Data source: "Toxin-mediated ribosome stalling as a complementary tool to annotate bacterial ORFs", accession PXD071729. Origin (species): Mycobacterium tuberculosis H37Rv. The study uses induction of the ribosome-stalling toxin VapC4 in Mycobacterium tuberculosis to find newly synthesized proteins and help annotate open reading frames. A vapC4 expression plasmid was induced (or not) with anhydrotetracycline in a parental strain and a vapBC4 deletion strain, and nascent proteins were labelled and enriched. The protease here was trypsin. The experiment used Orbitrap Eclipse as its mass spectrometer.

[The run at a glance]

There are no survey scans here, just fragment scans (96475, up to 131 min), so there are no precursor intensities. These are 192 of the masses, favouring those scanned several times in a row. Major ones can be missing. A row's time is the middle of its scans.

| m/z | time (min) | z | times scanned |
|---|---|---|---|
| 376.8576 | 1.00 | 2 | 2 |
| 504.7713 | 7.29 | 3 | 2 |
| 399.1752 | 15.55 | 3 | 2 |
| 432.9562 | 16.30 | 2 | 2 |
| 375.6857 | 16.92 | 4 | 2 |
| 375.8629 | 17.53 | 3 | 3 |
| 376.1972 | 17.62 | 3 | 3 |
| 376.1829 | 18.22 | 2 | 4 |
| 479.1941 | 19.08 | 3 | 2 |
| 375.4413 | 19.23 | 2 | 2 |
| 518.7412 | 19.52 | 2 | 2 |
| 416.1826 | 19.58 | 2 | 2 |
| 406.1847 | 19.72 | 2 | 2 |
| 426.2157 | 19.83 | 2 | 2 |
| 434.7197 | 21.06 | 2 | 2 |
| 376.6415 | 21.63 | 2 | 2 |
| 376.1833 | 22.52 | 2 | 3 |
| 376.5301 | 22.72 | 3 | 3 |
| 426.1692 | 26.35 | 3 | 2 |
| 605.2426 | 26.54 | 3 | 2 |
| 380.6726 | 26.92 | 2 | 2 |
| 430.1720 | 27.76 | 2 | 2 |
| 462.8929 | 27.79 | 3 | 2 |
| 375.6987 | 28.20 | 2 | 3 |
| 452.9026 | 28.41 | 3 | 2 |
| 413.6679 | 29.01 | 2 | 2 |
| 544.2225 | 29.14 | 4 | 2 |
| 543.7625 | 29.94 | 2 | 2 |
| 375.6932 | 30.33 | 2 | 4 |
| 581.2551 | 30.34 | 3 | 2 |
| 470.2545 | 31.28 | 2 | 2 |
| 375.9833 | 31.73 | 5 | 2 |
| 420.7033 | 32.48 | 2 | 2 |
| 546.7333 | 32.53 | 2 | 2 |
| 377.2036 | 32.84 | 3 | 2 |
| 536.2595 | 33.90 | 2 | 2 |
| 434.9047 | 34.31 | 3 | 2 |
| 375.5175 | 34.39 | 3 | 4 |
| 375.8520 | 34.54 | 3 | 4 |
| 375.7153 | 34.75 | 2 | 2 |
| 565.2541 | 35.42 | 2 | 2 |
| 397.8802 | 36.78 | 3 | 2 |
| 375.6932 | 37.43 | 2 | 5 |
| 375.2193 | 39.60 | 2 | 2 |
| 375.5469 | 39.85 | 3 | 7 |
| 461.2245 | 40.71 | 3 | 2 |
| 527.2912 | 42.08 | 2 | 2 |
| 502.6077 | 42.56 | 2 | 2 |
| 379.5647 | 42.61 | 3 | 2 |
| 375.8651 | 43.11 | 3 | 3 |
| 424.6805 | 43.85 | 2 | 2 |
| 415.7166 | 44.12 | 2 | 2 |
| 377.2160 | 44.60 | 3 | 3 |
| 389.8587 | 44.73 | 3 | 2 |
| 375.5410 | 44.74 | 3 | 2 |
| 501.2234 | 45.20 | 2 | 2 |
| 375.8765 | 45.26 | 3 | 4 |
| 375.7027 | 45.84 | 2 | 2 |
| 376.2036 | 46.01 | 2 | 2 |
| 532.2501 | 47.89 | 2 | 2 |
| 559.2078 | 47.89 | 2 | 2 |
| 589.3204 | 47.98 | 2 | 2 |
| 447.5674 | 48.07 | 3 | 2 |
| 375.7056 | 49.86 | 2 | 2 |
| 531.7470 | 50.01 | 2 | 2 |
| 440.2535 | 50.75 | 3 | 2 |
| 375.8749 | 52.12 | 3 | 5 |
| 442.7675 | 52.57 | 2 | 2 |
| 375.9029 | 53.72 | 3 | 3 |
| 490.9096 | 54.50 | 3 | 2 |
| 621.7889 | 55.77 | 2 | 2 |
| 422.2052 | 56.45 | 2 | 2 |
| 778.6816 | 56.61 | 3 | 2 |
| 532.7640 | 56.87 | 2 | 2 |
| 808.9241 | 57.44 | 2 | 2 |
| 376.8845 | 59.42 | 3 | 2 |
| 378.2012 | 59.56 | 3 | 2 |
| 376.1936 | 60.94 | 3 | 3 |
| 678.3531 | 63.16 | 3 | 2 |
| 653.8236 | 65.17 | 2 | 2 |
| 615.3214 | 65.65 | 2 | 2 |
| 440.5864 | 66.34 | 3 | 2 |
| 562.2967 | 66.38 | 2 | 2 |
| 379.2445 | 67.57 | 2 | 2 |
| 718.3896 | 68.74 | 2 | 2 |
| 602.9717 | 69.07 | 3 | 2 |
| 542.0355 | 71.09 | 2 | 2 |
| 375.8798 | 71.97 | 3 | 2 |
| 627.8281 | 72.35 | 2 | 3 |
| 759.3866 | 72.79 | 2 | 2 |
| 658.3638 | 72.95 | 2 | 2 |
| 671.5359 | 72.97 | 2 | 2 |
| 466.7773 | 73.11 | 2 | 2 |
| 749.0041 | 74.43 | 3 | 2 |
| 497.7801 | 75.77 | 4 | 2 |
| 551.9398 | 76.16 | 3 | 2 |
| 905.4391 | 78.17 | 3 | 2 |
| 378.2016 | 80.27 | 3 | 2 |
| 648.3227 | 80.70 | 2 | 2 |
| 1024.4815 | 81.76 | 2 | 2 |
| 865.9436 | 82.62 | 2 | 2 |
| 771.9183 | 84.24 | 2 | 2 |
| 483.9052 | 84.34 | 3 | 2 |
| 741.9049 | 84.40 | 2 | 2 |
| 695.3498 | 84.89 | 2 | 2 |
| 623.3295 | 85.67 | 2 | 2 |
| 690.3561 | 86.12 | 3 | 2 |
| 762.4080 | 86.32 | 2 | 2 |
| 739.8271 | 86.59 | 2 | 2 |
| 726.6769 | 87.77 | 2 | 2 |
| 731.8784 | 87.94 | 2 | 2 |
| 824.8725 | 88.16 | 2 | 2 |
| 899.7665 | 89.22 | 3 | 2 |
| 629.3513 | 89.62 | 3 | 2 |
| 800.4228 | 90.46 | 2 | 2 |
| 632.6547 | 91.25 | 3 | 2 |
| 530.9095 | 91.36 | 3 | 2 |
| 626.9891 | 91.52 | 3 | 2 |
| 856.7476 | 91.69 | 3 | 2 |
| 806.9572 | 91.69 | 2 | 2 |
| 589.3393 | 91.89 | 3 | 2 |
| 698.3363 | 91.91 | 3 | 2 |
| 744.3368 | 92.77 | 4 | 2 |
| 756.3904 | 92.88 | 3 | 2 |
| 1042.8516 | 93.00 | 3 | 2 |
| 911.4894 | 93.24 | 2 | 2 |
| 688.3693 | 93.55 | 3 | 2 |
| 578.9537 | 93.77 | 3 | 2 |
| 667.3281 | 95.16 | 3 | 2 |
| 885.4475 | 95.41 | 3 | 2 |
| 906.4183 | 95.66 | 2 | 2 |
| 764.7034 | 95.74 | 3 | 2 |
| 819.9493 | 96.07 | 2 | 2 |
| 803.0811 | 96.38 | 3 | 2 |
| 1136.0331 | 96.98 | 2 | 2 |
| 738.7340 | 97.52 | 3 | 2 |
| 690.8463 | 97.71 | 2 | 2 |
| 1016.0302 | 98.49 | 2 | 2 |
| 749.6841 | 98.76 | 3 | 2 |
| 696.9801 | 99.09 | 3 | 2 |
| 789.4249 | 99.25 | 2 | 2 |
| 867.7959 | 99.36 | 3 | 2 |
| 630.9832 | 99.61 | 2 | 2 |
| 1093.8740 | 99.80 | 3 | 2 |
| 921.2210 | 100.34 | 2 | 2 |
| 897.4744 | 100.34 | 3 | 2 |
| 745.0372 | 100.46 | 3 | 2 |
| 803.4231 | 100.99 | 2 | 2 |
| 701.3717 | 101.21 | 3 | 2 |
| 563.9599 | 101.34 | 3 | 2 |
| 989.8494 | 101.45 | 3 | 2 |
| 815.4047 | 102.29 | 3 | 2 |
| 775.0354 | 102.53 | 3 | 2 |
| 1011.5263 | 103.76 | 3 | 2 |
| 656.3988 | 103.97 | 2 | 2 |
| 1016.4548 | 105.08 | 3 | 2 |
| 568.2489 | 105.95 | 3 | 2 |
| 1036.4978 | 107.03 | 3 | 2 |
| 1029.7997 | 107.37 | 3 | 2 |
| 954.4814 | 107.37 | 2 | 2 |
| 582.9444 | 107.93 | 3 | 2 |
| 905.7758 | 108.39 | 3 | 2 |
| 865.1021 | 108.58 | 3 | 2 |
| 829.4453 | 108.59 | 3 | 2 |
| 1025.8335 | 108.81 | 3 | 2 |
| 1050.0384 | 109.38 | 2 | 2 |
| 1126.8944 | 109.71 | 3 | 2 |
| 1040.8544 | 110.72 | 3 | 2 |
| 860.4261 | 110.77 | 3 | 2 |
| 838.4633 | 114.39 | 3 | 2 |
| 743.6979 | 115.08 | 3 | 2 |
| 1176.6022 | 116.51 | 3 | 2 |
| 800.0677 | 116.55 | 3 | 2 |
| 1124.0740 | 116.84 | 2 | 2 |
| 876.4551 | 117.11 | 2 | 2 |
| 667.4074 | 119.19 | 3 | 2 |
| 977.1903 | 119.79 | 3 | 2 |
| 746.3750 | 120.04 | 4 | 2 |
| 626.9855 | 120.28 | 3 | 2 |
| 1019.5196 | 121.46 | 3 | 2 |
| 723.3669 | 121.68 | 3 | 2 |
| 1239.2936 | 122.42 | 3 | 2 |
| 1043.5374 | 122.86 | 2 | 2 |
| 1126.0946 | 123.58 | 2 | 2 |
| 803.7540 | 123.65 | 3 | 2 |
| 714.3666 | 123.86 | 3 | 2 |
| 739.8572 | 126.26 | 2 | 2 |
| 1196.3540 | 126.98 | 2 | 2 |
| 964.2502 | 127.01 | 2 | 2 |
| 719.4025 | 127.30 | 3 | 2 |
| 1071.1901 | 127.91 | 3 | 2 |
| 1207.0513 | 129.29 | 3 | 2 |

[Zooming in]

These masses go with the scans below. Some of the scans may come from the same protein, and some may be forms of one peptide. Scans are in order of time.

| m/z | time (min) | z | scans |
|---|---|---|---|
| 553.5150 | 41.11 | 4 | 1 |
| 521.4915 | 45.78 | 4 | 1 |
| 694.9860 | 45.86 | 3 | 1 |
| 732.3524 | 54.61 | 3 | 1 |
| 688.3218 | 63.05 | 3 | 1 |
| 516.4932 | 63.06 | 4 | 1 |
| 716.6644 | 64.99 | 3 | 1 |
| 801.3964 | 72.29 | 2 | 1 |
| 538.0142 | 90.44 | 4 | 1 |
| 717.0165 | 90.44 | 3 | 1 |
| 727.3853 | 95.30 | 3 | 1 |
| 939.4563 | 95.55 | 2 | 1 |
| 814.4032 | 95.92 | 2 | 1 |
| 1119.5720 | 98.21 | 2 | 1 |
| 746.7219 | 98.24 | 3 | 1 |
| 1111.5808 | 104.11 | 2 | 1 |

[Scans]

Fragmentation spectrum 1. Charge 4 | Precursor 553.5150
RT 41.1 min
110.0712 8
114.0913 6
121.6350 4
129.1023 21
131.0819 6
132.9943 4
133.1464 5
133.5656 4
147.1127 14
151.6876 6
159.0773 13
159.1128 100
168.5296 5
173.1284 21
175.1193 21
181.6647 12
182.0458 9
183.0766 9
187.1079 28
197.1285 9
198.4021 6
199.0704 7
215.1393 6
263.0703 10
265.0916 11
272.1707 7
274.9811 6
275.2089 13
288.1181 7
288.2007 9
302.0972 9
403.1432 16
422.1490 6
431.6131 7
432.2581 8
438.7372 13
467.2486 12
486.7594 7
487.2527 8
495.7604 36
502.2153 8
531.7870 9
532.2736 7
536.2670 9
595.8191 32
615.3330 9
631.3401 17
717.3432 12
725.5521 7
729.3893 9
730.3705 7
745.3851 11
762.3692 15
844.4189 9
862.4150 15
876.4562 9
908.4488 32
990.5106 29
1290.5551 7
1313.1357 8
Suggested sequence: SVTGEDVDM[Oxidation]ASLGGPETHHKK
Confidence: 0.90
Protein: Biotin-dependent acetyl-/propionyl-coenzyme A carboxylase beta6 subunit (accD6, P9WQH5)
Peak annotations: Imm-H (110.0712) | y1-H2O (129.1023) | int(TG-CO) (131.0819) | y1 (147.1127) | int(TG) (159.0773) | a2 (159.1128) | b2 (187.1079) | int(DM[Oxidation]) (263.0703) | y2 (275.2089) | int(TGE) (288.1181) | int(GED) (302.0972) | int(TGED) (403.1432) | y7(2+) (438.7372) | y8(2+) (467.2486) | y9-H2O(2+) (486.7594) | y9-NH3(2+) (487.2527) | y9(2+) (495.7604) | y11(2+) (595.8191) | y12(2+) (631.3401) | y14-CH4SO(2+) (730.3705) | y14(2+) (762.3692) | y9 (990.5106)

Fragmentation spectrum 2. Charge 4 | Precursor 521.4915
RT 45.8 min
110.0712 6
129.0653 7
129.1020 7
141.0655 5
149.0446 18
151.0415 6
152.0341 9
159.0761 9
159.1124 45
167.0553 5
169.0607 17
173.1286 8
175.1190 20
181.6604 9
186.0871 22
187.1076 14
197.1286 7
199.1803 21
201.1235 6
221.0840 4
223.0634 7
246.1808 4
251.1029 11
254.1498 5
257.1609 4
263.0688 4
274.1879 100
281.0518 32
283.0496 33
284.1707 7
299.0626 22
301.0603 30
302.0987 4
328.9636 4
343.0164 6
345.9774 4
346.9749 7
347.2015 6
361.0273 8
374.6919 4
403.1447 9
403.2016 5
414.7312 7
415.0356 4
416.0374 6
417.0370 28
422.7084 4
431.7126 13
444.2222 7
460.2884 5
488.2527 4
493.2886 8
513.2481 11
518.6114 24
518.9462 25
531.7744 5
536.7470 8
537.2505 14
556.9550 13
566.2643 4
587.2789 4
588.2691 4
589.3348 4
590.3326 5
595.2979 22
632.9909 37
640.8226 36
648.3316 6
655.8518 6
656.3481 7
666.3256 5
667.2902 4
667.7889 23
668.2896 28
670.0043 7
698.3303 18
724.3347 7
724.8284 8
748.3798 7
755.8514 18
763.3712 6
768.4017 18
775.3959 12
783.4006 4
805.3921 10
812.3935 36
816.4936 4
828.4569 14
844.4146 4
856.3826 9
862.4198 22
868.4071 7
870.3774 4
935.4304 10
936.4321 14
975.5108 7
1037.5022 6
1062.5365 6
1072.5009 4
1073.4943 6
Compared with scan 1, this peptide measures about 128.09 Da lighter. Recurring here: that scan's b2. Shifted by that mass, divided by the ion's charge: that scan's y7(2+) to 374.6919 (y6(2+) here), y8(2+) to 403.2016 (y7(2+) here), y9 to 862.4198 (y8 here), y9(2+) to 431.7126 (y8(2+) here), y11(2+) to 531.7744 (y10(2+) here).
Suggested sequence: SVTGEDVDM[Oxidation]ASLGGPETHHK
Confidence: 0.90
Protein: Biotin-dependent acetyl-/propionyl-coenzyme A carboxylase beta6 subunit (accD6, P9WQH5)
Peak annotations: Imm-H (110.0712) | y1-H2O (129.1020) | a2 (159.1124) | b2 (187.1076) | y2 (284.1707) | y6(2+) (374.6919) | y7(2+) (403.2016) | y8-H2O(2+) (422.7084) | y8(2+) (431.7126) | y9(2+) (488.2527) | y10(2+) (531.7744) | y15(3+) (537.2505) | y13-CH4SO(2+) (666.3256) | y13(2+) (698.3303) | y6 (748.3798) | y7 (805.3921) | y8-H2O (844.4146) | y8 (862.4198) | y9 (975.5108) | y10 (1062.5365)
Probably mixed in: LIC[Carbamidomethyl]THC[Carbamidomethyl]GEEITAR/3 at m/z 520.58, with y1 (175.1190) | y4 (460.2884) | y5 (589.3348) | y7 (775.3959) | y8 (935.4304)

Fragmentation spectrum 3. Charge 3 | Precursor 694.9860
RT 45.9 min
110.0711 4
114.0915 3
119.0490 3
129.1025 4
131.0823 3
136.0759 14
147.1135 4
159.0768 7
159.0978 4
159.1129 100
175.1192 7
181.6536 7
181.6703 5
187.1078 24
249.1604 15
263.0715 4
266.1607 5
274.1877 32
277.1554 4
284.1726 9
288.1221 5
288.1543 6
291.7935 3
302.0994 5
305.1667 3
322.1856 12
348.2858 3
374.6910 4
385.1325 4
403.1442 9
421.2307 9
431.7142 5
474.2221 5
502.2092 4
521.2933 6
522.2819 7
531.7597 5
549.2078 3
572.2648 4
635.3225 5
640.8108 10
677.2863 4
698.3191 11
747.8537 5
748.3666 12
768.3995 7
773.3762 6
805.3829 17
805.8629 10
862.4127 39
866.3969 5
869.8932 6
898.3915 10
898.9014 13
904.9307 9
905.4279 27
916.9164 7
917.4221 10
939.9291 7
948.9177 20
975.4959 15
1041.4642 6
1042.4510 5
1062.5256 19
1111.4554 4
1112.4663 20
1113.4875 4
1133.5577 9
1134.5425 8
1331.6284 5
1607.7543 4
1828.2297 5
The same neutral mass as scan 2, in a different charge state and at about the same time. Recurring here: that scan's y6, y6(2+), y7, y8, y8(2+), y9, y10 and y13(2+).
Suggested sequence: SVTGEDVDM[Oxidation]ASLGGPETHHK
Confidence: 0.99
Protein: Biotin-dependent acetyl-/propionyl-coenzyme A carboxylase beta6 subunit (accD6, P9WQH5)
Peak annotations: Imm-H (110.0711) | y1-H2O (129.1025) | int(TG-CO) (131.0823) | y1 (147.1135) | int(TG) (159.0768) | a2 (159.1129) | b2 (187.1078) | int(DM[Oxidation]) (263.0715) | y2-H2O (266.1607) | y2 (284.1726) | b3 (288.1543) | int(GED) (302.0994) | y6(2+) (374.6910) | int(TGED) (403.1442) | y3 (421.2307) | y8(2+) (431.7142) | b5 (474.2221) | y4 (522.2819) | y10(2+) (531.7597) | y12(2+) (640.8108) | y13(2+) (698.3191) | y14(2+) (747.8537) | y6 (748.3666) | y7 (805.3829) | y8 (862.4127) | y17-CH4SO(2+) (866.3969) | y16(2+) (869.8932) | y17(2+) (898.3915) | y17(2+)+i (898.9014) | y18-H2O(2+) (939.9291) | y18(2+) (948.9177) | y9 (975.4959) | y10 (1062.5256) | y11 (1133.5577) | y13-CH4SO (1331.6284)

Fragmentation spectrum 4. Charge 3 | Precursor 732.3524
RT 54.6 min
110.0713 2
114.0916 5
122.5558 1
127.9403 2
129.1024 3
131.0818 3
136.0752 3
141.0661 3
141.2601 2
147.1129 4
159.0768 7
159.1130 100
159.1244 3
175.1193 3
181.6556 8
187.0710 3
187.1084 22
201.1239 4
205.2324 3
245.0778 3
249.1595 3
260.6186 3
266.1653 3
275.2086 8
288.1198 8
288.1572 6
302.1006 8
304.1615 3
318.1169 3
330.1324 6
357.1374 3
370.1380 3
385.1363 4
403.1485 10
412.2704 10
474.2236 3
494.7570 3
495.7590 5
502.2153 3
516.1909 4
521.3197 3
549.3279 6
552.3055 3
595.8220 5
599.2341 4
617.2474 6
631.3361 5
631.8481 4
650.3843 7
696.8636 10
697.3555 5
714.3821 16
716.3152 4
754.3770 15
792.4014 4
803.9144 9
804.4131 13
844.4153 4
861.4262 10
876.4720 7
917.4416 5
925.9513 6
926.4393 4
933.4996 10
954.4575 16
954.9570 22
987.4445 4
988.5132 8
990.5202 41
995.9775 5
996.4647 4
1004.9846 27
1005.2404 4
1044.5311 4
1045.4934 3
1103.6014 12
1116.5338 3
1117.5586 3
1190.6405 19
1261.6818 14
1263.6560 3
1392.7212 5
Relative to scan 1, the neutral mass is about 16.00 Da lighter. Recurring here: that scan's b2, y1, y2, y9, y9(2+), y11(2+) and y12(2+). Shifted by that mass, divided by the ion's charge: that scan's y14(2+) to 754.3770.
Suggested sequence: SVTGEDVDMASLGGPETHHKK
Confidence: 0.99
Protein: Biotin-dependent acetyl-/propionyl-coenzyme A carboxylase beta6 subunit (accD6, P9WQH5)
Peak annotations: Imm-H (110.0713) | y1-H2O (129.1024) | int(TG-CO) (131.0818) | int(TG-H2O) (141.0661) | y1 (147.1129) | int(TG) (159.0768) | a2 (159.1130) | int(GE) (187.0710) | b2 (187.1084) | int(VT) (201.1239) | int(ED) (245.0778) | int(HK) (266.1653) | y2 (275.2086) | int(TGE) (288.1198) | b3 (288.1572) | int(GED) (302.1006) | int(DMA) (318.1169) | int(DVD) (330.1324) | int(TGED) (403.1485) | y3 (412.2704) | b5 (474.2236) | y9(2+) (495.7590) | y4 (549.3279) | y10(2+) (552.3055) | y11(2+) (595.8220) | y12(2+) (631.3361) | y5 (650.3843) | y13(2+) (696.8636) | y14(2+) (754.3770) | y15(2+) (803.9144) | y15(2+)+i (804.4131) | y16(2+) (861.4262) | y7 (876.4720) | y17-NH3(2+) (917.4416) | y17(2+) (925.9513) | y8 (933.4996) | y18(2+) (954.4575) | y18(2+)+i (954.9570) | y9 (990.5202) | y19-H2O(2+) (995.9775) | y19-NH3(2+) (996.4647) | y19(2+) (1004.9846) | y10 (1103.6014) | y11 (1190.6405) | y12 (1261.6818) | y13 (1392.7212)

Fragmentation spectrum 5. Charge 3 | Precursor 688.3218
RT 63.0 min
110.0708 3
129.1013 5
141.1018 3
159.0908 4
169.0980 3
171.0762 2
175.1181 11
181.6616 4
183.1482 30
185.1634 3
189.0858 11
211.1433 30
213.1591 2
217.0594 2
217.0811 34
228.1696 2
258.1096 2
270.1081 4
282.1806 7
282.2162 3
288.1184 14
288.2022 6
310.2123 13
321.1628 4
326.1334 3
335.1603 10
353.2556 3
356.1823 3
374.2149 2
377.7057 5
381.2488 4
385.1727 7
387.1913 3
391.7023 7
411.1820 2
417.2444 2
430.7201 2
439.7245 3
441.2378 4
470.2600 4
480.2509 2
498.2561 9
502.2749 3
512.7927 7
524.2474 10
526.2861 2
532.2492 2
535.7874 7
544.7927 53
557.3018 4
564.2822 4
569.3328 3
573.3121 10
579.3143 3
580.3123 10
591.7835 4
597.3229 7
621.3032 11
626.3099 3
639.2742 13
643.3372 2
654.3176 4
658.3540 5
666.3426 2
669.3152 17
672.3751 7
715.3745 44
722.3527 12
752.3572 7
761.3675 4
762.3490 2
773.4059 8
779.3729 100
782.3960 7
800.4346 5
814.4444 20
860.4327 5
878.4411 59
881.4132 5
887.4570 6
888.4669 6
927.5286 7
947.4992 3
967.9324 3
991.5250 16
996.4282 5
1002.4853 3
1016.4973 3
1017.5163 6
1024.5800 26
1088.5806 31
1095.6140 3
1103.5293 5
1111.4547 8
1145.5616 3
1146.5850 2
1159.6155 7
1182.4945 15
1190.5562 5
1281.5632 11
Suggested sequence: KSGVC[Carbamidomethyl]HIVADDELDAYDR
Confidence: 0.99
Protein: Biotin-dependent acetyl-/propionyl-coenzyme A carboxylase beta6 subunit (accD6, P9WQH5)
Peak annotations: Imm-H (110.0708) | y1 (175.1181) | b6(2+) (335.1603) | b7(2+) (391.7023) | b8(2+) (441.2378) | y4 (524.2474) | b11(2+) (591.7835) | y5 (639.2742) | b6 (669.3152) | y6 (752.3572) | b7 (782.3960) | y17(2+) (967.9324) | y8 (996.4282) | y9 (1111.4547) | y10 (1182.4945) | y11 (1281.5632)

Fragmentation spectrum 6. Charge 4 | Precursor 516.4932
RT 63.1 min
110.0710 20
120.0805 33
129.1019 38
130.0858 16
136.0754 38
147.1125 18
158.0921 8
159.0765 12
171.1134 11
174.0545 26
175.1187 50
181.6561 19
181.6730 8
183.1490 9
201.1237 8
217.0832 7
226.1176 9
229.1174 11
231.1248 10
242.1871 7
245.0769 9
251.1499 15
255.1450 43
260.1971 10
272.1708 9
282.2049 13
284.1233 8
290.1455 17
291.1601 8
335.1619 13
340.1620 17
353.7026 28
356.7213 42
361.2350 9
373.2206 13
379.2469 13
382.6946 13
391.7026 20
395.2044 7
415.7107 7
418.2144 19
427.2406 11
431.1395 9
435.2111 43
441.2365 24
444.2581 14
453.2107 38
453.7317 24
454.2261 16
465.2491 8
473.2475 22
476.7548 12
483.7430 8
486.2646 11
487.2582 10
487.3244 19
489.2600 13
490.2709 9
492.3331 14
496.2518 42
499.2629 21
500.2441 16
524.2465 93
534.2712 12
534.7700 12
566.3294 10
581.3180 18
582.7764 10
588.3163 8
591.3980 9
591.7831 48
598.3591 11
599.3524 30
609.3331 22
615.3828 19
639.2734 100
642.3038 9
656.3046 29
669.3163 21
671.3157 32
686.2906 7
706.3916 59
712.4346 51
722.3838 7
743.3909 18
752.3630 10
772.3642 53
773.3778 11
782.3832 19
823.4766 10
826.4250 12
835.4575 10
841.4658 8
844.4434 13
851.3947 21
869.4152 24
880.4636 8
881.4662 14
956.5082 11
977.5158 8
The same neutral mass as scan 5, at another charge and at about the same time. Shared peaks include that scan's b6(2+), b7(2+), b8(2+), b11(2+), y1, y4, y5 and y6.
Suggested sequence: KSGVC[Carbamidomethyl]HIVADDELDAYDR
Confidence: 0.99
Protein: Biotin-dependent acetyl-/propionyl-coenzyme A carboxylase beta6 subunit (accD6, P9WQH5)
Peak annotations: Imm-H (110.0710) | Imm-Y (136.0754) | y1-NH3 (158.0921) | y1 (175.1187) | b3-H2O (255.1450) | y2 (290.1455) | b6(2+) (335.1619) | b7-H2O(2+) (382.6946) | b7(2+) (391.7026) | int(ADDE) (431.1395) | b8(2+) (441.2365) | y3 (453.2107) | b9(2+) (476.7548) | y4 (524.2465) | b10(2+) (534.2712) | b10(2+)+i (534.7700) | b11-H2O(2+) (582.7764) | b11(2+) (591.7831) | y5 (639.2734) | b12(2+) (656.3046) | b6 (669.3163) | y6 (752.3630) | b8 (881.4662)
Probably mixed in: LKHLVDEPQNLIK/3 at m/z 516.30, with y1 (147.1125) | b2 (242.1871) | y2 (260.1971) | b3 (379.2469) | y4 (487.3244) | b4 (492.3331) | b5 (591.3980) | y5 (615.3828) | y6 (712.4346) | y8 (956.5082)

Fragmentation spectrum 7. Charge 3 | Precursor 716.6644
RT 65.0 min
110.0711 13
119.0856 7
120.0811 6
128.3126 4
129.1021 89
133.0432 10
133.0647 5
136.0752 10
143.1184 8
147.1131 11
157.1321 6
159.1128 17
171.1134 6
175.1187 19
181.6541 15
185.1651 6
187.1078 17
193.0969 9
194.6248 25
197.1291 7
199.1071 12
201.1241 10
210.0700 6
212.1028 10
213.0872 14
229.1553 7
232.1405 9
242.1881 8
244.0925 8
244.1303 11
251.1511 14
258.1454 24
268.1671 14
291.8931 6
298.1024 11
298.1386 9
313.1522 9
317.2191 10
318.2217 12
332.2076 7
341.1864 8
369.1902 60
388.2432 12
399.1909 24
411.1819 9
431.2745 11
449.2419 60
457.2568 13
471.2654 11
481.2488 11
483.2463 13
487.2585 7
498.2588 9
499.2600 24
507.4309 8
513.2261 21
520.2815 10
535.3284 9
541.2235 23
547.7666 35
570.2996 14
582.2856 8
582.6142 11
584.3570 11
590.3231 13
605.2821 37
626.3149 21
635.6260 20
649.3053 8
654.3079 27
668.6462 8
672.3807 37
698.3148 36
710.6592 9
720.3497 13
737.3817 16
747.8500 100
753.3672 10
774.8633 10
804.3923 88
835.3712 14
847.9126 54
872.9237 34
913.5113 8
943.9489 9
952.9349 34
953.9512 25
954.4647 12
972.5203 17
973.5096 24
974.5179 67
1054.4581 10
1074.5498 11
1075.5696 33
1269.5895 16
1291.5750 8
Suggested sequence: SGVC[Carbamidomethyl]HIVADDELDAYDRGR
Confidence: 0.99
Protein: Biotin-dependent acetyl-/propionyl-coenzyme A carboxylase beta6 subunit (accD6, P9WQH5)
Peak annotations: Imm-H (110.0711) | Imm-C(cam) (133.0432) | Imm-Y (136.0752) | y1 (175.1187) | y3(2+) (194.6248) | y2 (232.1405) | b3 (244.1303) | y6(2+) (369.1902) | y3 (388.2432) | int(C[Carbamidomethyl]HI) (411.1819) | y8(2+) (483.2463) | a5 (513.2261) | b5 (541.2235) | y9(2+) (547.7666) | y10(2+) (605.2821) | a6 (626.3149) | y16(3+) (635.6260) | y5-NH3 (649.3053) | b6 (654.3079) | y17(3+) (668.6462) | y12(2+) (698.3148) | p-H2O(3+) (710.6592) | y6-NH3 (720.3497) | y6 (737.3817) | y13(2+) (747.8500) | b7 (753.3672) | y14(2+) (804.3923) | y7-NH3 (835.3712) | y15(2+) (872.9237) | y16(2+) (952.9349) | b10 (1054.4581)

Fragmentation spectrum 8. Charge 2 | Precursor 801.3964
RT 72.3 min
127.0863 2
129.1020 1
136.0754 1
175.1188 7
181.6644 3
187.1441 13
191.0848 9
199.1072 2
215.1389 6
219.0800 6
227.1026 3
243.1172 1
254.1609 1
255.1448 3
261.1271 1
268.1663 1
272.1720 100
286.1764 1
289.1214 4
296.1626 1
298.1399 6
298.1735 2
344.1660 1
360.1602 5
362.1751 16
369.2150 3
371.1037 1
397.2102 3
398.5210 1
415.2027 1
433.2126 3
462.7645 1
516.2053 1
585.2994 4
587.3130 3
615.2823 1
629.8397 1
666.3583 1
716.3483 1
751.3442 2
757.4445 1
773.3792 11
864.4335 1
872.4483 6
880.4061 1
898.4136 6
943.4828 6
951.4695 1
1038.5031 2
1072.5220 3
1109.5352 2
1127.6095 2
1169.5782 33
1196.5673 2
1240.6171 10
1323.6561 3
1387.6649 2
Suggested sequence: TIM[Oxidation]APEAVGESLDPR
Confidence: 0.99
Protein: Biotin-dependent acetyl-/propionyl-coenzyme A carboxylase beta6 subunit (accD6, P9WQH5)
Peak annotations: y1 (175.1188) | a2 (187.1441) | int(M[Oxidation]A-CO) (191.0848) | int(PE-CO) (199.1072) | b2 (215.1389) | int(M[Oxidation]A) (219.0800) | int(PE) (227.1026) | y2-H2O (254.1609) | y2-NH3 (255.1448) | int(IM[Oxidation]) (261.1271) | y2 (272.1720) | int(APE) (298.1399) | b3-CH4SO (298.1735) | b3-H2O (344.1660) | b3 (362.1751) | b4-CH4SO (369.2150) | int(PEAV) (397.2102) | b4-H2O (415.2027) | b4 (433.2126) | y11(2+) (585.2994) | y5 (587.3130) | y7 (773.3792) | y8 (872.4483) | y9 (943.4828) | y10 (1072.5220) | y11 (1169.5782) | y12 (1240.6171) | y13-CH4SO (1323.6561) | y13 (1387.6649)

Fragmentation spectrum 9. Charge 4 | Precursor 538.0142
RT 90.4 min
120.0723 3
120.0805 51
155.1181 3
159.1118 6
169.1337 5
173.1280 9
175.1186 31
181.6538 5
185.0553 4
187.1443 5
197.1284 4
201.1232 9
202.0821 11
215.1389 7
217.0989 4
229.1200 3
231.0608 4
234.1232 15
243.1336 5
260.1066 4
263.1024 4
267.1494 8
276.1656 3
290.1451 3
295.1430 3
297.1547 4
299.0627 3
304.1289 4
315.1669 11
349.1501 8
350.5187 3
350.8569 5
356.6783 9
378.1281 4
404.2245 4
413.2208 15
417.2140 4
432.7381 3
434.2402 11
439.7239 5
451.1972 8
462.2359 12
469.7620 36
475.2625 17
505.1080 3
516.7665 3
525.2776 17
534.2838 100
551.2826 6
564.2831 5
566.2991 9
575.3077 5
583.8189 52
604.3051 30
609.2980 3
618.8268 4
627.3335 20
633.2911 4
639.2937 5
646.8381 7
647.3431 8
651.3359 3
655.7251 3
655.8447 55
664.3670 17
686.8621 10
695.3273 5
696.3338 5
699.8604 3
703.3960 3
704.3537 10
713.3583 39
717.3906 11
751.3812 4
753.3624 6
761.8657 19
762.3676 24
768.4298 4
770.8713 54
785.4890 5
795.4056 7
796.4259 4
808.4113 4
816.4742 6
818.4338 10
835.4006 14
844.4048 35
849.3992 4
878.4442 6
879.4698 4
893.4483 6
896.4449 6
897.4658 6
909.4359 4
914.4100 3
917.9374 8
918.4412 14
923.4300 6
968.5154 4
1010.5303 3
Suggested sequence: LSNFFDDGSVELLHERDR
Confidence: 0.99
Protein: Biotin-dependent acetyl-/propionyl-coenzyme A carboxylase beta6 subunit (accD6, P9WQH5)
Peak annotations: Imm-F (120.0805) | a2 (173.1280) | y1 (175.1186) | b2 (201.1232) | int(SN) (202.0821) | int(EL-CO) (215.1389) | int(VE) (229.1200) | int(DD) (231.0608) | int(EL) (243.1336) | int(FD) (263.1024) | int(FF-CO) (267.1494) | y2 (290.1451) | int(FF) (295.1430) | b3-H2O (297.1547) | b3 (315.1669) | int(SNF) (349.1501) | y5(2+) (356.6783) | int(FDD) (378.1281) | y6(2+) (413.2208) | a4 (434.2402) | b4 (462.2359) | y7(2+) (469.7620) | y8-H2O(2+) (525.2776) | y8(2+) (534.2838) | y9-NH3(2+) (575.3077) | y9(2+) (583.8189) | b5 (609.2980) | y10(2+) (627.3335) | y11-H2O(2+) (646.8381) | y11-H2O(2+)+i (647.3431) | y11(2+) (655.8447) | y5-NH3 (695.3273) | y12-H2O(2+) (704.3537) | y12(2+) (713.3583) | y13-H2O(2+) (761.8657) | y13-H2O(2+)+i (762.3676) | y13(2+) (770.8713) | y6-NH3 (808.4113) | y14-H2O(2+) (835.4006) | y14(2+) (844.4048) | y15(2+) (917.9374) | y15(2+)+i (918.4412)
Probably mixed in: VPPGEALMTLEAQTR/3 at m/z 538.28, with b2 (197.1284) | y2 (276.1656) | y3 (404.2245) | y4 (475.2625) | b6 (551.2826) | y5 (604.3051) | b7 (664.3670) | y6 (717.3906) | b8 (795.4056) | y7 (818.4338)

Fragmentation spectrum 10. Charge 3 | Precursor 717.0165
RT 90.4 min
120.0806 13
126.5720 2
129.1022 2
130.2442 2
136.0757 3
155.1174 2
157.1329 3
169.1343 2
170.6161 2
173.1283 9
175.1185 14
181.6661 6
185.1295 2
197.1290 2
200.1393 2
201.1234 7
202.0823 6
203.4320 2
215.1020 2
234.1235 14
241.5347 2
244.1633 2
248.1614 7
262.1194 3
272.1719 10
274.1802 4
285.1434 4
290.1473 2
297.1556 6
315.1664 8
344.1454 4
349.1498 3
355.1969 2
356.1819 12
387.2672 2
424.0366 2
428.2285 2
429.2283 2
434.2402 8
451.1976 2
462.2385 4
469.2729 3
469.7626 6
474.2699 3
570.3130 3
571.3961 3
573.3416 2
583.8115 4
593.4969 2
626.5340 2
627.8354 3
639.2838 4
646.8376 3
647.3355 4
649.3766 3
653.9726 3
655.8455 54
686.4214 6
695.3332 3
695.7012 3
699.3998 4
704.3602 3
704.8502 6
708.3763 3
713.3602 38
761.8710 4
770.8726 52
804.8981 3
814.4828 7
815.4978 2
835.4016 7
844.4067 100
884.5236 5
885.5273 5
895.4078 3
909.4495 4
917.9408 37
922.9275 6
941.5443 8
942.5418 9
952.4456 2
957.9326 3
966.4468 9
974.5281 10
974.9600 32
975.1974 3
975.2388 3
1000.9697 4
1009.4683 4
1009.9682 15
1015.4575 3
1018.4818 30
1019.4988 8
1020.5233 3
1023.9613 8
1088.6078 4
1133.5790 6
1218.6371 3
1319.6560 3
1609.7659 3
The same neutral mass as scan 9, at another charge and at about the same time. The peaks in common include scan 9's y2, y7(2+), y9(2+), y11(2+), y12(2+), y13(2+), y14(2+) and y15(2+).
Suggested sequence: LSNFFDDGSVELLHERDR
Confidence: 0.99
Protein: Biotin-dependent acetyl-/propionyl-coenzyme A carboxylase beta6 subunit (accD6, P9WQH5)
Peak annotations: Imm-F (120.0806) | a2 (173.1283) | y1 (175.1185) | b2 (201.1234) | int(SN) (202.0823) | int(NF-CO) (234.1235) | int(NF) (262.1194) | y2 (290.1473) | b3-H2O (297.1556) | b3 (315.1664) | int(SNF) (349.1498) | a4 (434.2402) | b4 (462.2385) | y7(2+) (469.7626) | y9(2+) (583.8115) | y11-H2O(2+) (646.8376) | y11-NH3(2+) (647.3355) | y11(2+) (655.8455) | y12-H2O(2+) (704.3602) | y12-NH3(2+) (704.8502) | y12(2+) (713.3602) | y13-H2O(2+) (761.8710) | y13(2+) (770.8726) | y14-H2O(2+) (835.4016) | y14(2+) (844.4067) | y15(2+) (917.9408) | y16-NH3(2+) (966.4468) | y16(2+) (974.9600) | y17-H2O(2+) (1009.4683) | y17-NH3(2+) (1009.9682) | y17(2+) (1018.4818)

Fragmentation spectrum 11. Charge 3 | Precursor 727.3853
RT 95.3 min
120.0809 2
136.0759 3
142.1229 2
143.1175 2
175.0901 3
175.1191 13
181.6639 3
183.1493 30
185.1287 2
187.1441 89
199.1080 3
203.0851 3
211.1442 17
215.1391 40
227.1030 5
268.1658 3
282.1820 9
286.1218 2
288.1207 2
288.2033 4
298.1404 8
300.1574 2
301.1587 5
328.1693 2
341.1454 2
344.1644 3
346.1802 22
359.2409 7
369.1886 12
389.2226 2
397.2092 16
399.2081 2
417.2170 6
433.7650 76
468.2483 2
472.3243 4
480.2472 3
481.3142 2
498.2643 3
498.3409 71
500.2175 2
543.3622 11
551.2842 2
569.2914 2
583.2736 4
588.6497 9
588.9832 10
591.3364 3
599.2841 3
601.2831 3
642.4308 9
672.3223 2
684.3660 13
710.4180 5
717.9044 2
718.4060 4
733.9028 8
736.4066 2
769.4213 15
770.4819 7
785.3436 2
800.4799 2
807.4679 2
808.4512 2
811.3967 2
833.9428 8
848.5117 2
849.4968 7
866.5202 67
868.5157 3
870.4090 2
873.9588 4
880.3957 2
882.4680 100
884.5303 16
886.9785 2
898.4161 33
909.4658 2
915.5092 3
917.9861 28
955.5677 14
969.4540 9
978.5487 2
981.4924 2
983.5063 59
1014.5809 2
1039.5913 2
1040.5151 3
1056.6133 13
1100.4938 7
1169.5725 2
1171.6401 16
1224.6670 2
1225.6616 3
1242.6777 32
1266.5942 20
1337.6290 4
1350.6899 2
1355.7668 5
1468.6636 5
Suggested sequence: TIMAPEAVGESLDPRDPLLR
Confidence: 0.99
Protein: Biotin-dependent acetyl-/propionyl-coenzyme A carboxylase beta6 subunit (accD6, P9WQH5)
Peak annotations: int(MA-CO) (175.0901) | y1 (175.1191) | int(PL-CO) (183.1493) | a2 (187.1441) | int(PE-CO) (199.1080) | int(MA) (203.0851) | int(PL) (211.1442) | b2 (215.1391) | int(PE) (227.1030) | y2 (288.2033) | int(APE) (298.1404) | int(EAV) (300.1574) | b3-H2O (328.1693) | b3 (346.1802) | int(DPR) (369.1886) | a4 (389.2226) | int(PEAV) (397.2092) | b4-H2O (399.2081) | b4 (417.2170) | y7(2+) (433.7650) | y4-NH3 (481.3142) | y4 (498.3409) | int(PEAVGE) (583.2736) | y10(2+) (591.3364) | y12(2+) (684.3660) | y13(2+) (733.9028) | y14(2+) (769.4213) | y15(2+) (833.9428) | y7-H2O (848.5117) | y7-NH3 (849.4968) | y7 (866.5202) | y16-NH3(2+) (873.9588) | y16(2+) (882.4680) | y17-NH3(2+) (909.4658) | y17(2+) (917.9861) | y18(2+) (983.5063)

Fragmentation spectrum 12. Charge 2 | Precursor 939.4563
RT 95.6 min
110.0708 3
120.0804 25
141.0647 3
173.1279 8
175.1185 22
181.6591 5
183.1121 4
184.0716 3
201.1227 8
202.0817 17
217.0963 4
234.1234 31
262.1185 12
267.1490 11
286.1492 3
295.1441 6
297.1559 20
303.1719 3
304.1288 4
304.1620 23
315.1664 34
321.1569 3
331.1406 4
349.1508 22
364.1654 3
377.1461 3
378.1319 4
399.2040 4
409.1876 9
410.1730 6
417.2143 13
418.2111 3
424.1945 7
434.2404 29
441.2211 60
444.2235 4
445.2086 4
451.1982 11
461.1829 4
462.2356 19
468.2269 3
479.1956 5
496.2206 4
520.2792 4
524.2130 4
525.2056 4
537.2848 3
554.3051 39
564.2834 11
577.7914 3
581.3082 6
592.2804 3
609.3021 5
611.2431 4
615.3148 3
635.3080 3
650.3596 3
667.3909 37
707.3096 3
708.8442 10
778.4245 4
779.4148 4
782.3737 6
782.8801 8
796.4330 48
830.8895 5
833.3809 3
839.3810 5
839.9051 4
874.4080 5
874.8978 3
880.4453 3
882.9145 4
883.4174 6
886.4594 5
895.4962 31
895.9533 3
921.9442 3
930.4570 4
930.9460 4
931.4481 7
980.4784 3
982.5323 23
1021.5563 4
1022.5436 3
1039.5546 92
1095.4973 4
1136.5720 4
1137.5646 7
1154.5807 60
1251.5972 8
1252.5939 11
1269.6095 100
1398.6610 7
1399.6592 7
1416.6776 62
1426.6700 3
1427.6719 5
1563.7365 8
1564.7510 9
Against scan 10, the neutral mass is about 271.13 Da lighter. The peaks in common include that scan's b2, b3, b4 and y1. Shifted by that mass, divided by the ion's charge: that scan's y11(2+) to 520.2792 (y9(2+) here), y12(2+) to 577.7914 (y10(2+) here), y13(2+) to 635.3080 (y11(2+) here), y14(2+) to 708.8442 (y12(2+) here), y15(2+) to 782.3737 (y13(2+) here).
Suggested sequence: LSNFFDDGSVELLHER
Confidence: 0.99
Protein: Biotin-dependent acetyl-/propionyl-coenzyme A carboxylase beta6 subunit (accD6, P9WQH5)
Peak annotations: Imm-H (110.0708) | Imm-F (120.0804) | a2 (173.1279) | y1 (175.1185) | b2-H2O (183.1121) | int(SN-H2O) (184.0716) | b2 (201.1227) | int(SN) (202.0817) | int(NF-CO) (234.1234) | int(NF) (262.1185) | int(FF-CO) (267.1490) | y2-H2O (286.1492) | int(FF) (295.1441) | b3-H2O (297.1559) | y2 (304.1620) | b3 (315.1664) | int(SNF-H2O) (331.1406) | int(SNF) (349.1508) | int(FDD) (378.1319) | int(NFF) (409.1876) | int(FFD) (410.1730) | y3-NH3 (424.1945) | a4 (434.2404) | y3 (441.2211) | b4-H2O (444.2235) | b4-NH3 (445.2086) | b4 (462.2356) | int(SNFF) (496.2206) | y9(2+) (520.2792) | int(NFFD) (524.2130) | y4 (554.3051) | y10(2+) (577.7914) | a5 (581.3082) | b5-NH3 (592.2804) | b5 (609.3021) | y11(2+) (635.3080) | y5-NH3 (650.3596) | y5 (667.3909) | b6-NH3 (707.3096) | y12(2+) (708.8442) | y6-H2O (778.4245) | y13(2+) (782.3737) | y13(2+)+i (782.8801) | y6 (796.4330) | y14-NH3(2+) (830.8895) | y15-NH3(2+) (874.4080) | y15(2+) (882.9145) | y15(2+)+i (883.4174) | y7 (895.4962) | p-H2O(2+) (930.4570) | p-NH3(2+) (930.9460) | p-NH3(2+)+i (931.4481) | y8 (982.5323) | y9 (1039.5546) | y10-H2O (1136.5720) | y10-NH3 (1137.5646) | y10 (1154.5807) | y11-H2O (1251.5972) | y11-H2O+i (1252.5939) | y11 (1269.6095) | y12-H2O (1398.6610) | y12-NH3 (1399.6592) | y12 (1416.6776) | y13 (1563.7365) | y13+i (1564.7510)

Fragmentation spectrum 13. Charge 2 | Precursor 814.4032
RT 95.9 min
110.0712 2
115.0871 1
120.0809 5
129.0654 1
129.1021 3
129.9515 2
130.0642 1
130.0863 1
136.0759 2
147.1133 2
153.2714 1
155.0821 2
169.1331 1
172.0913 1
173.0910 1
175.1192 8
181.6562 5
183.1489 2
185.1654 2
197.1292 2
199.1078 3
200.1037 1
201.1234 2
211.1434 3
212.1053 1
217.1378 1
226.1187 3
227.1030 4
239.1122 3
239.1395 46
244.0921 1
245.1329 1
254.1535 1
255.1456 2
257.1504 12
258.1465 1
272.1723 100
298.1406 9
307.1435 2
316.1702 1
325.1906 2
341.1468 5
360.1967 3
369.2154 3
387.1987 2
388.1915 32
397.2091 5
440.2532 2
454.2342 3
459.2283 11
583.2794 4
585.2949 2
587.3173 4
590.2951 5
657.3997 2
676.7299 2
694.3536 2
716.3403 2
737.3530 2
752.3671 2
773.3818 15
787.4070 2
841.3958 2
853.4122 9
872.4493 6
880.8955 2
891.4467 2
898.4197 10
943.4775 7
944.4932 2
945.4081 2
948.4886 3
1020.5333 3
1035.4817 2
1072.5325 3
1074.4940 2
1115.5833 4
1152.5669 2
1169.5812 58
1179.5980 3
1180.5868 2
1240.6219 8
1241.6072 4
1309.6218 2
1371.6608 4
Relative to scan 8, the neutral mass is about 26.01 Da heavier. Shared peaks include scan 8's y2, y5, y7, y8, y10, y11, y11(2+) and y12. Moved by the same mass: that scan's b3 to 388.1915, b4 to 459.2283.
Suggested sequence: [Acetyl]-TIMAPEAVGESLDPR
Confidence: 0.99
Protein: Biotin-dependent acetyl-/propionyl-coenzyme A carboxylase beta6 subunit (accD6, P9WQH5)
Peak annotations: y1 (175.1192) | int(PE-CO) (199.1078) | int(SL) (201.1234) | int(IM-CO) (217.1378) | int(PE) (227.1030) | b2-H2O (239.1395) | int(IM) (245.1329) | y2-NH3 (255.1456) | b2 (257.1504) | y2 (272.1723) | int(APE) (298.1406) | int(IMA) (316.1702) | a3 (360.1967) | y3 (387.1987) | b3 (388.1915) | int(PEAV) (397.2091) | int(PEAVG) (454.2342) | b4 (459.2283) | y11(2+) (585.2949) | y5 (587.3173) | y7 (773.3818) | y8 (872.4493) | y10 (1072.5325) | y11 (1169.5812) | y12 (1240.6219) | b12 (1241.6072) | y13 (1371.6608)

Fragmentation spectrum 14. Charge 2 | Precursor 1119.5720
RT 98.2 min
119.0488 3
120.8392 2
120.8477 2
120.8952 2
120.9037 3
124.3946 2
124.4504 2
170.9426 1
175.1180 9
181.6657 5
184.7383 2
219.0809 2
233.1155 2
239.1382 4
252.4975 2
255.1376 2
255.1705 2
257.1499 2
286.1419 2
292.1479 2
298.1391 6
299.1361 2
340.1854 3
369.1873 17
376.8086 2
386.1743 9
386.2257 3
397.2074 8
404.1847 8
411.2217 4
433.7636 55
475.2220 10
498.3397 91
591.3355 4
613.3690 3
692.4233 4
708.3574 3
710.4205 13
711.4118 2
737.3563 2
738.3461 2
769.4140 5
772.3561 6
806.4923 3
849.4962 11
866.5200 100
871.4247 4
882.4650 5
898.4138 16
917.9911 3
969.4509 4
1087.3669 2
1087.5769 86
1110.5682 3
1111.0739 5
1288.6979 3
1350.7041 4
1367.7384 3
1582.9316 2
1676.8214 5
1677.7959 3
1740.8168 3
Relative to scan 11, the neutral mass is about 58.00 Da heavier. Shared peaks include that scan's y1, y4, y7, y10(2+), y14(2+), y16(2+) and y17(2+). Moved by the same mass: scan 11's b3 to 404.1847, b4 to 475.2220.
Suggested sequence: [Acetyl]-TIM[Oxidation]APEAVGESLDPRDPLLR
Confidence: 0.99
Protein: Biotin-dependent acetyl-/propionyl-coenzyme A carboxylase beta6 subunit (accD6, P9WQH5)
Peak annotations: y1 (175.1180) | int(M[Oxidation]A) (219.0809) | b2-H2O (239.1382) | b2 (257.1499) | int(VGE) (286.1419) | int(APE) (298.1391) | b3-CH4SO (340.1854) | int(DPR) (369.1873) | b3-H2O (386.1743) | int(PEAV) (397.2074) | b3 (404.1847) | b4-CH4SO (411.2217) | b4 (475.2220) | y4 (498.3397) | y10(2+) (591.3355) | y5 (613.3690) | b7-CH4SO (708.3574) | y14(2+) (769.4140) | b7 (772.3561) | y7-NH3 (849.4962) | y7 (866.5200) | b8 (871.4247) | y16(2+) (882.4650) | y17(2+) (917.9911) | p-CH4SO(2+) (1087.5769) | p-H2O(2+) (1110.5682) | p-NH3(2+) (1111.0739) | y12-NH3 (1350.7041) | y12 (1367.7384) | b16-CH4SO (1676.8214) | b16 (1740.8168)

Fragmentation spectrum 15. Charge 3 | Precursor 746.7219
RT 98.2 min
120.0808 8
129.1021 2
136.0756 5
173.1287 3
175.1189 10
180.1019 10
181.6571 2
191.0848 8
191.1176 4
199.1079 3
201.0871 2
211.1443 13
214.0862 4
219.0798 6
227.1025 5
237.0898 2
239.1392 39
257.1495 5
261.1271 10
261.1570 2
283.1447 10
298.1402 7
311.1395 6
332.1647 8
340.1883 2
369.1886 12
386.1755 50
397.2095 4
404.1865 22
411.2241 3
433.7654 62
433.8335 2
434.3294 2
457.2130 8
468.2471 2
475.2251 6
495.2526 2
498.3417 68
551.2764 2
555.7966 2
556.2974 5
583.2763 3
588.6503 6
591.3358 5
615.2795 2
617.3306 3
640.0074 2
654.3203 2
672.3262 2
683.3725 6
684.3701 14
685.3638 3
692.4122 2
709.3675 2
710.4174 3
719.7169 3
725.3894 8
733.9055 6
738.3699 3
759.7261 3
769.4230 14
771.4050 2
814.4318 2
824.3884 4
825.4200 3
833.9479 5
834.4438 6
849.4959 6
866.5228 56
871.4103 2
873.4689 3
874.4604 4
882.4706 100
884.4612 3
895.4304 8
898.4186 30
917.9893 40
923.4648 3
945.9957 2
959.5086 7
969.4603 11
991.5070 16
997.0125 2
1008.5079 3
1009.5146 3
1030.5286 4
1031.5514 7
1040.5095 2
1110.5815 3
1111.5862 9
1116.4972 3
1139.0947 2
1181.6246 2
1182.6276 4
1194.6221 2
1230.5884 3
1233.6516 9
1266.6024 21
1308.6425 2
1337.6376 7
Same neutral mass as scan 14, at another charge and at about the same time. Shared peaks include scan 14's b4, y1, y4, y7, y10(2+), y14(2+), y16(2+) and y17(2+).
Suggested sequence: [Acetyl]-TIM[Oxidation]APEAVGESLDPRDPLLR
Confidence: 0.99
Protein: Biotin-dependent acetyl-/propionyl-coenzyme A carboxylase beta6 subunit (accD6, P9WQH5)
Peak annotations: y1 (175.1189) | int(M[Oxidation]A-CO) (191.0848) | int(PE-CO) (199.1079) | int(EA) (201.0871) | int(PL) (211.1443) | int(M[Oxidation]A) (219.0798) | int(PE) (227.1025) | b2-H2O (239.1392) | b2 (257.1495) | int(IM[Oxidation]) (261.1271) | int(APE) (298.1402) | int(IM[Oxidation]A) (332.1647) | b3-CH4SO (340.1883) | int(DPR) (369.1886) | b3-H2O (386.1755) | int(PEAV) (397.2095) | b3 (404.1865) | b4-CH4SO (411.2241) | y7(2+) (433.7654) | b4-H2O (457.2130) | b4 (475.2251) | y4 (498.3417) | int(PEAVGE) (583.2763) | y10(2+) (591.3358) | y12(2+) (684.3701) | int(PRDPLL) (692.4122) | y13-NH3(2+) (725.3894) | y13(2+) (733.9055) | y14(2+) (769.4230) | y15(2+) (833.9479) | y15(2+)+i (834.4438) | y7-NH3 (849.4959) | y7 (866.5228) | y16-H2O(2+) (873.4689) | y16(2+) (882.4706) | y17(2+) (917.9893) | y18-CH4SO(2+) (959.5086) | y18(2+) (991.5070) | b13-CH4SO (1308.6425)

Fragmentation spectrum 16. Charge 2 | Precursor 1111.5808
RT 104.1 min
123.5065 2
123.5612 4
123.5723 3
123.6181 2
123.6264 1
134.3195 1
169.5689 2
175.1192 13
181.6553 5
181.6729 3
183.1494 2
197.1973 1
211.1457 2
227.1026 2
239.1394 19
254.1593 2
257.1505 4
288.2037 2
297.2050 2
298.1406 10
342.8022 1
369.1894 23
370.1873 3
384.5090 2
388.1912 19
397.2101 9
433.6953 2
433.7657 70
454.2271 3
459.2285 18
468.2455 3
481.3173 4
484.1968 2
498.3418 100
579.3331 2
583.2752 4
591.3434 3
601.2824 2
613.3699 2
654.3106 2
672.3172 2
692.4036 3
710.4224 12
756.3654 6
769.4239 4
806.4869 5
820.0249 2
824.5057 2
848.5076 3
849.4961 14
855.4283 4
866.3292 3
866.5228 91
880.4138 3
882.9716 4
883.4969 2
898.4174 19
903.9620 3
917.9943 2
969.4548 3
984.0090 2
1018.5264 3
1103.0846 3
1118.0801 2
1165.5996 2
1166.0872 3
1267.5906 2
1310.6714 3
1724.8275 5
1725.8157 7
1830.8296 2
Against scan 14, the neutral mass is about 15.98 Da lighter. The peaks in common include scan 14's b2, y1, y4, y5, y7, y10(2+), y14(2+) and y17(2+). Shifted by that mass: that scan's b4 to 459.2285, b7 to 756.3654, b8 to 855.4283, b16 to 1724.8275.
Suggested sequence: [Acetyl]-TIMAPEAVGESLDPRDPLLR
Confidence: 0.99
Protein: Biotin-dependent acetyl-/propionyl-coenzyme A carboxylase beta6 subunit (accD6, P9WQH5)
Peak annotations: y1 (175.1192) | int(PL-CO) (183.1494) | int(PL) (211.1457) | int(PE) (227.1026) | b2-H2O (239.1394) | b2 (257.1505) | y2 (288.2037) | int(APE) (298.1406) | int(DPR) (369.1894) | b3 (388.1912) | int(PEAV) (397.2101) | b4 (459.2285) | y4-NH3 (481.3173) | y4 (498.3418) | int(PEAVGE) (583.2752) | y10(2+) (591.3434) | y5 (613.3699) | b7 (756.3654) | y14(2+) (769.4239) | y7-H2O (848.5076) | y7-NH3 (849.4961) | b8 (855.4283) | y7 (866.5228) | y17(2+) (917.9943) | b16 (1724.8275)

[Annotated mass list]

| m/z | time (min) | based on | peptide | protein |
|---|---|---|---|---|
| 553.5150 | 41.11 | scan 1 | SVTGEDVDM[Oxidation]ASLGGPETHHKK | accD6 |
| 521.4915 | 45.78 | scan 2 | SVTGEDVDM[Oxidation]ASLGGPETHHK | accD6 |
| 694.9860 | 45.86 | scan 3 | SVTGEDVDM[Oxidation]ASLGGPETHHK | accD6 |
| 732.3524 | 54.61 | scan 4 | SVTGEDVDMASLGGPETHHKK | accD6 |
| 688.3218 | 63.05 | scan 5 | KSGVC[Carbamidomethyl]HIVADDELDAYDR | accD6 |
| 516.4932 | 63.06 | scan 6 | KSGVC[Carbamidomethyl]HIVADDELDAYDR | accD6 |
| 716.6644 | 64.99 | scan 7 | SGVC[Carbamidomethyl]HIVADDELDAYDRGR | accD6 |
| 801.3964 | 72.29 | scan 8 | TIM[Oxidation]APEAVGESLDPR | accD6 |
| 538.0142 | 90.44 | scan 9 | LSNFFDDGSVELLHERDR | accD6 |
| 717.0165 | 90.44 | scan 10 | LSNFFDDGSVELLHERDR | accD6 |
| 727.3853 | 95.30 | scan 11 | TIMAPEAVGESLDPRDPLLR | accD6 |
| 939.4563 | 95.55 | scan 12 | LSNFFDDGSVELLHER | accD6 |
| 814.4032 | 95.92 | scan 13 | [Acetyl]-TIMAPEAVGESLDPR | accD6 |
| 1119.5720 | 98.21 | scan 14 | [Acetyl]-TIM[Oxidation]APEAVGESLDPRDPLLR | accD6 |
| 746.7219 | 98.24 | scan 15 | [Acetyl]-TIM[Oxidation]APEAVGESLDPRDPLLR | accD6 |
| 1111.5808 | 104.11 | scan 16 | [Acetyl]-TIMAPEAVGESLDPRDPLLR | accD6 |

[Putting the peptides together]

- Scans 1, 2, 3, 4, 5, 6, 7, 8, 9, 10, 11, 12, 13, 14, 15 and 16: 8 peptides of Biotin-dependent acetyl-/propionyl-coenzyme A carboxylase beta6 subunit (accD6, P9WQH5). These scans cover residues 2-39 and 167-206 of its 473 residues.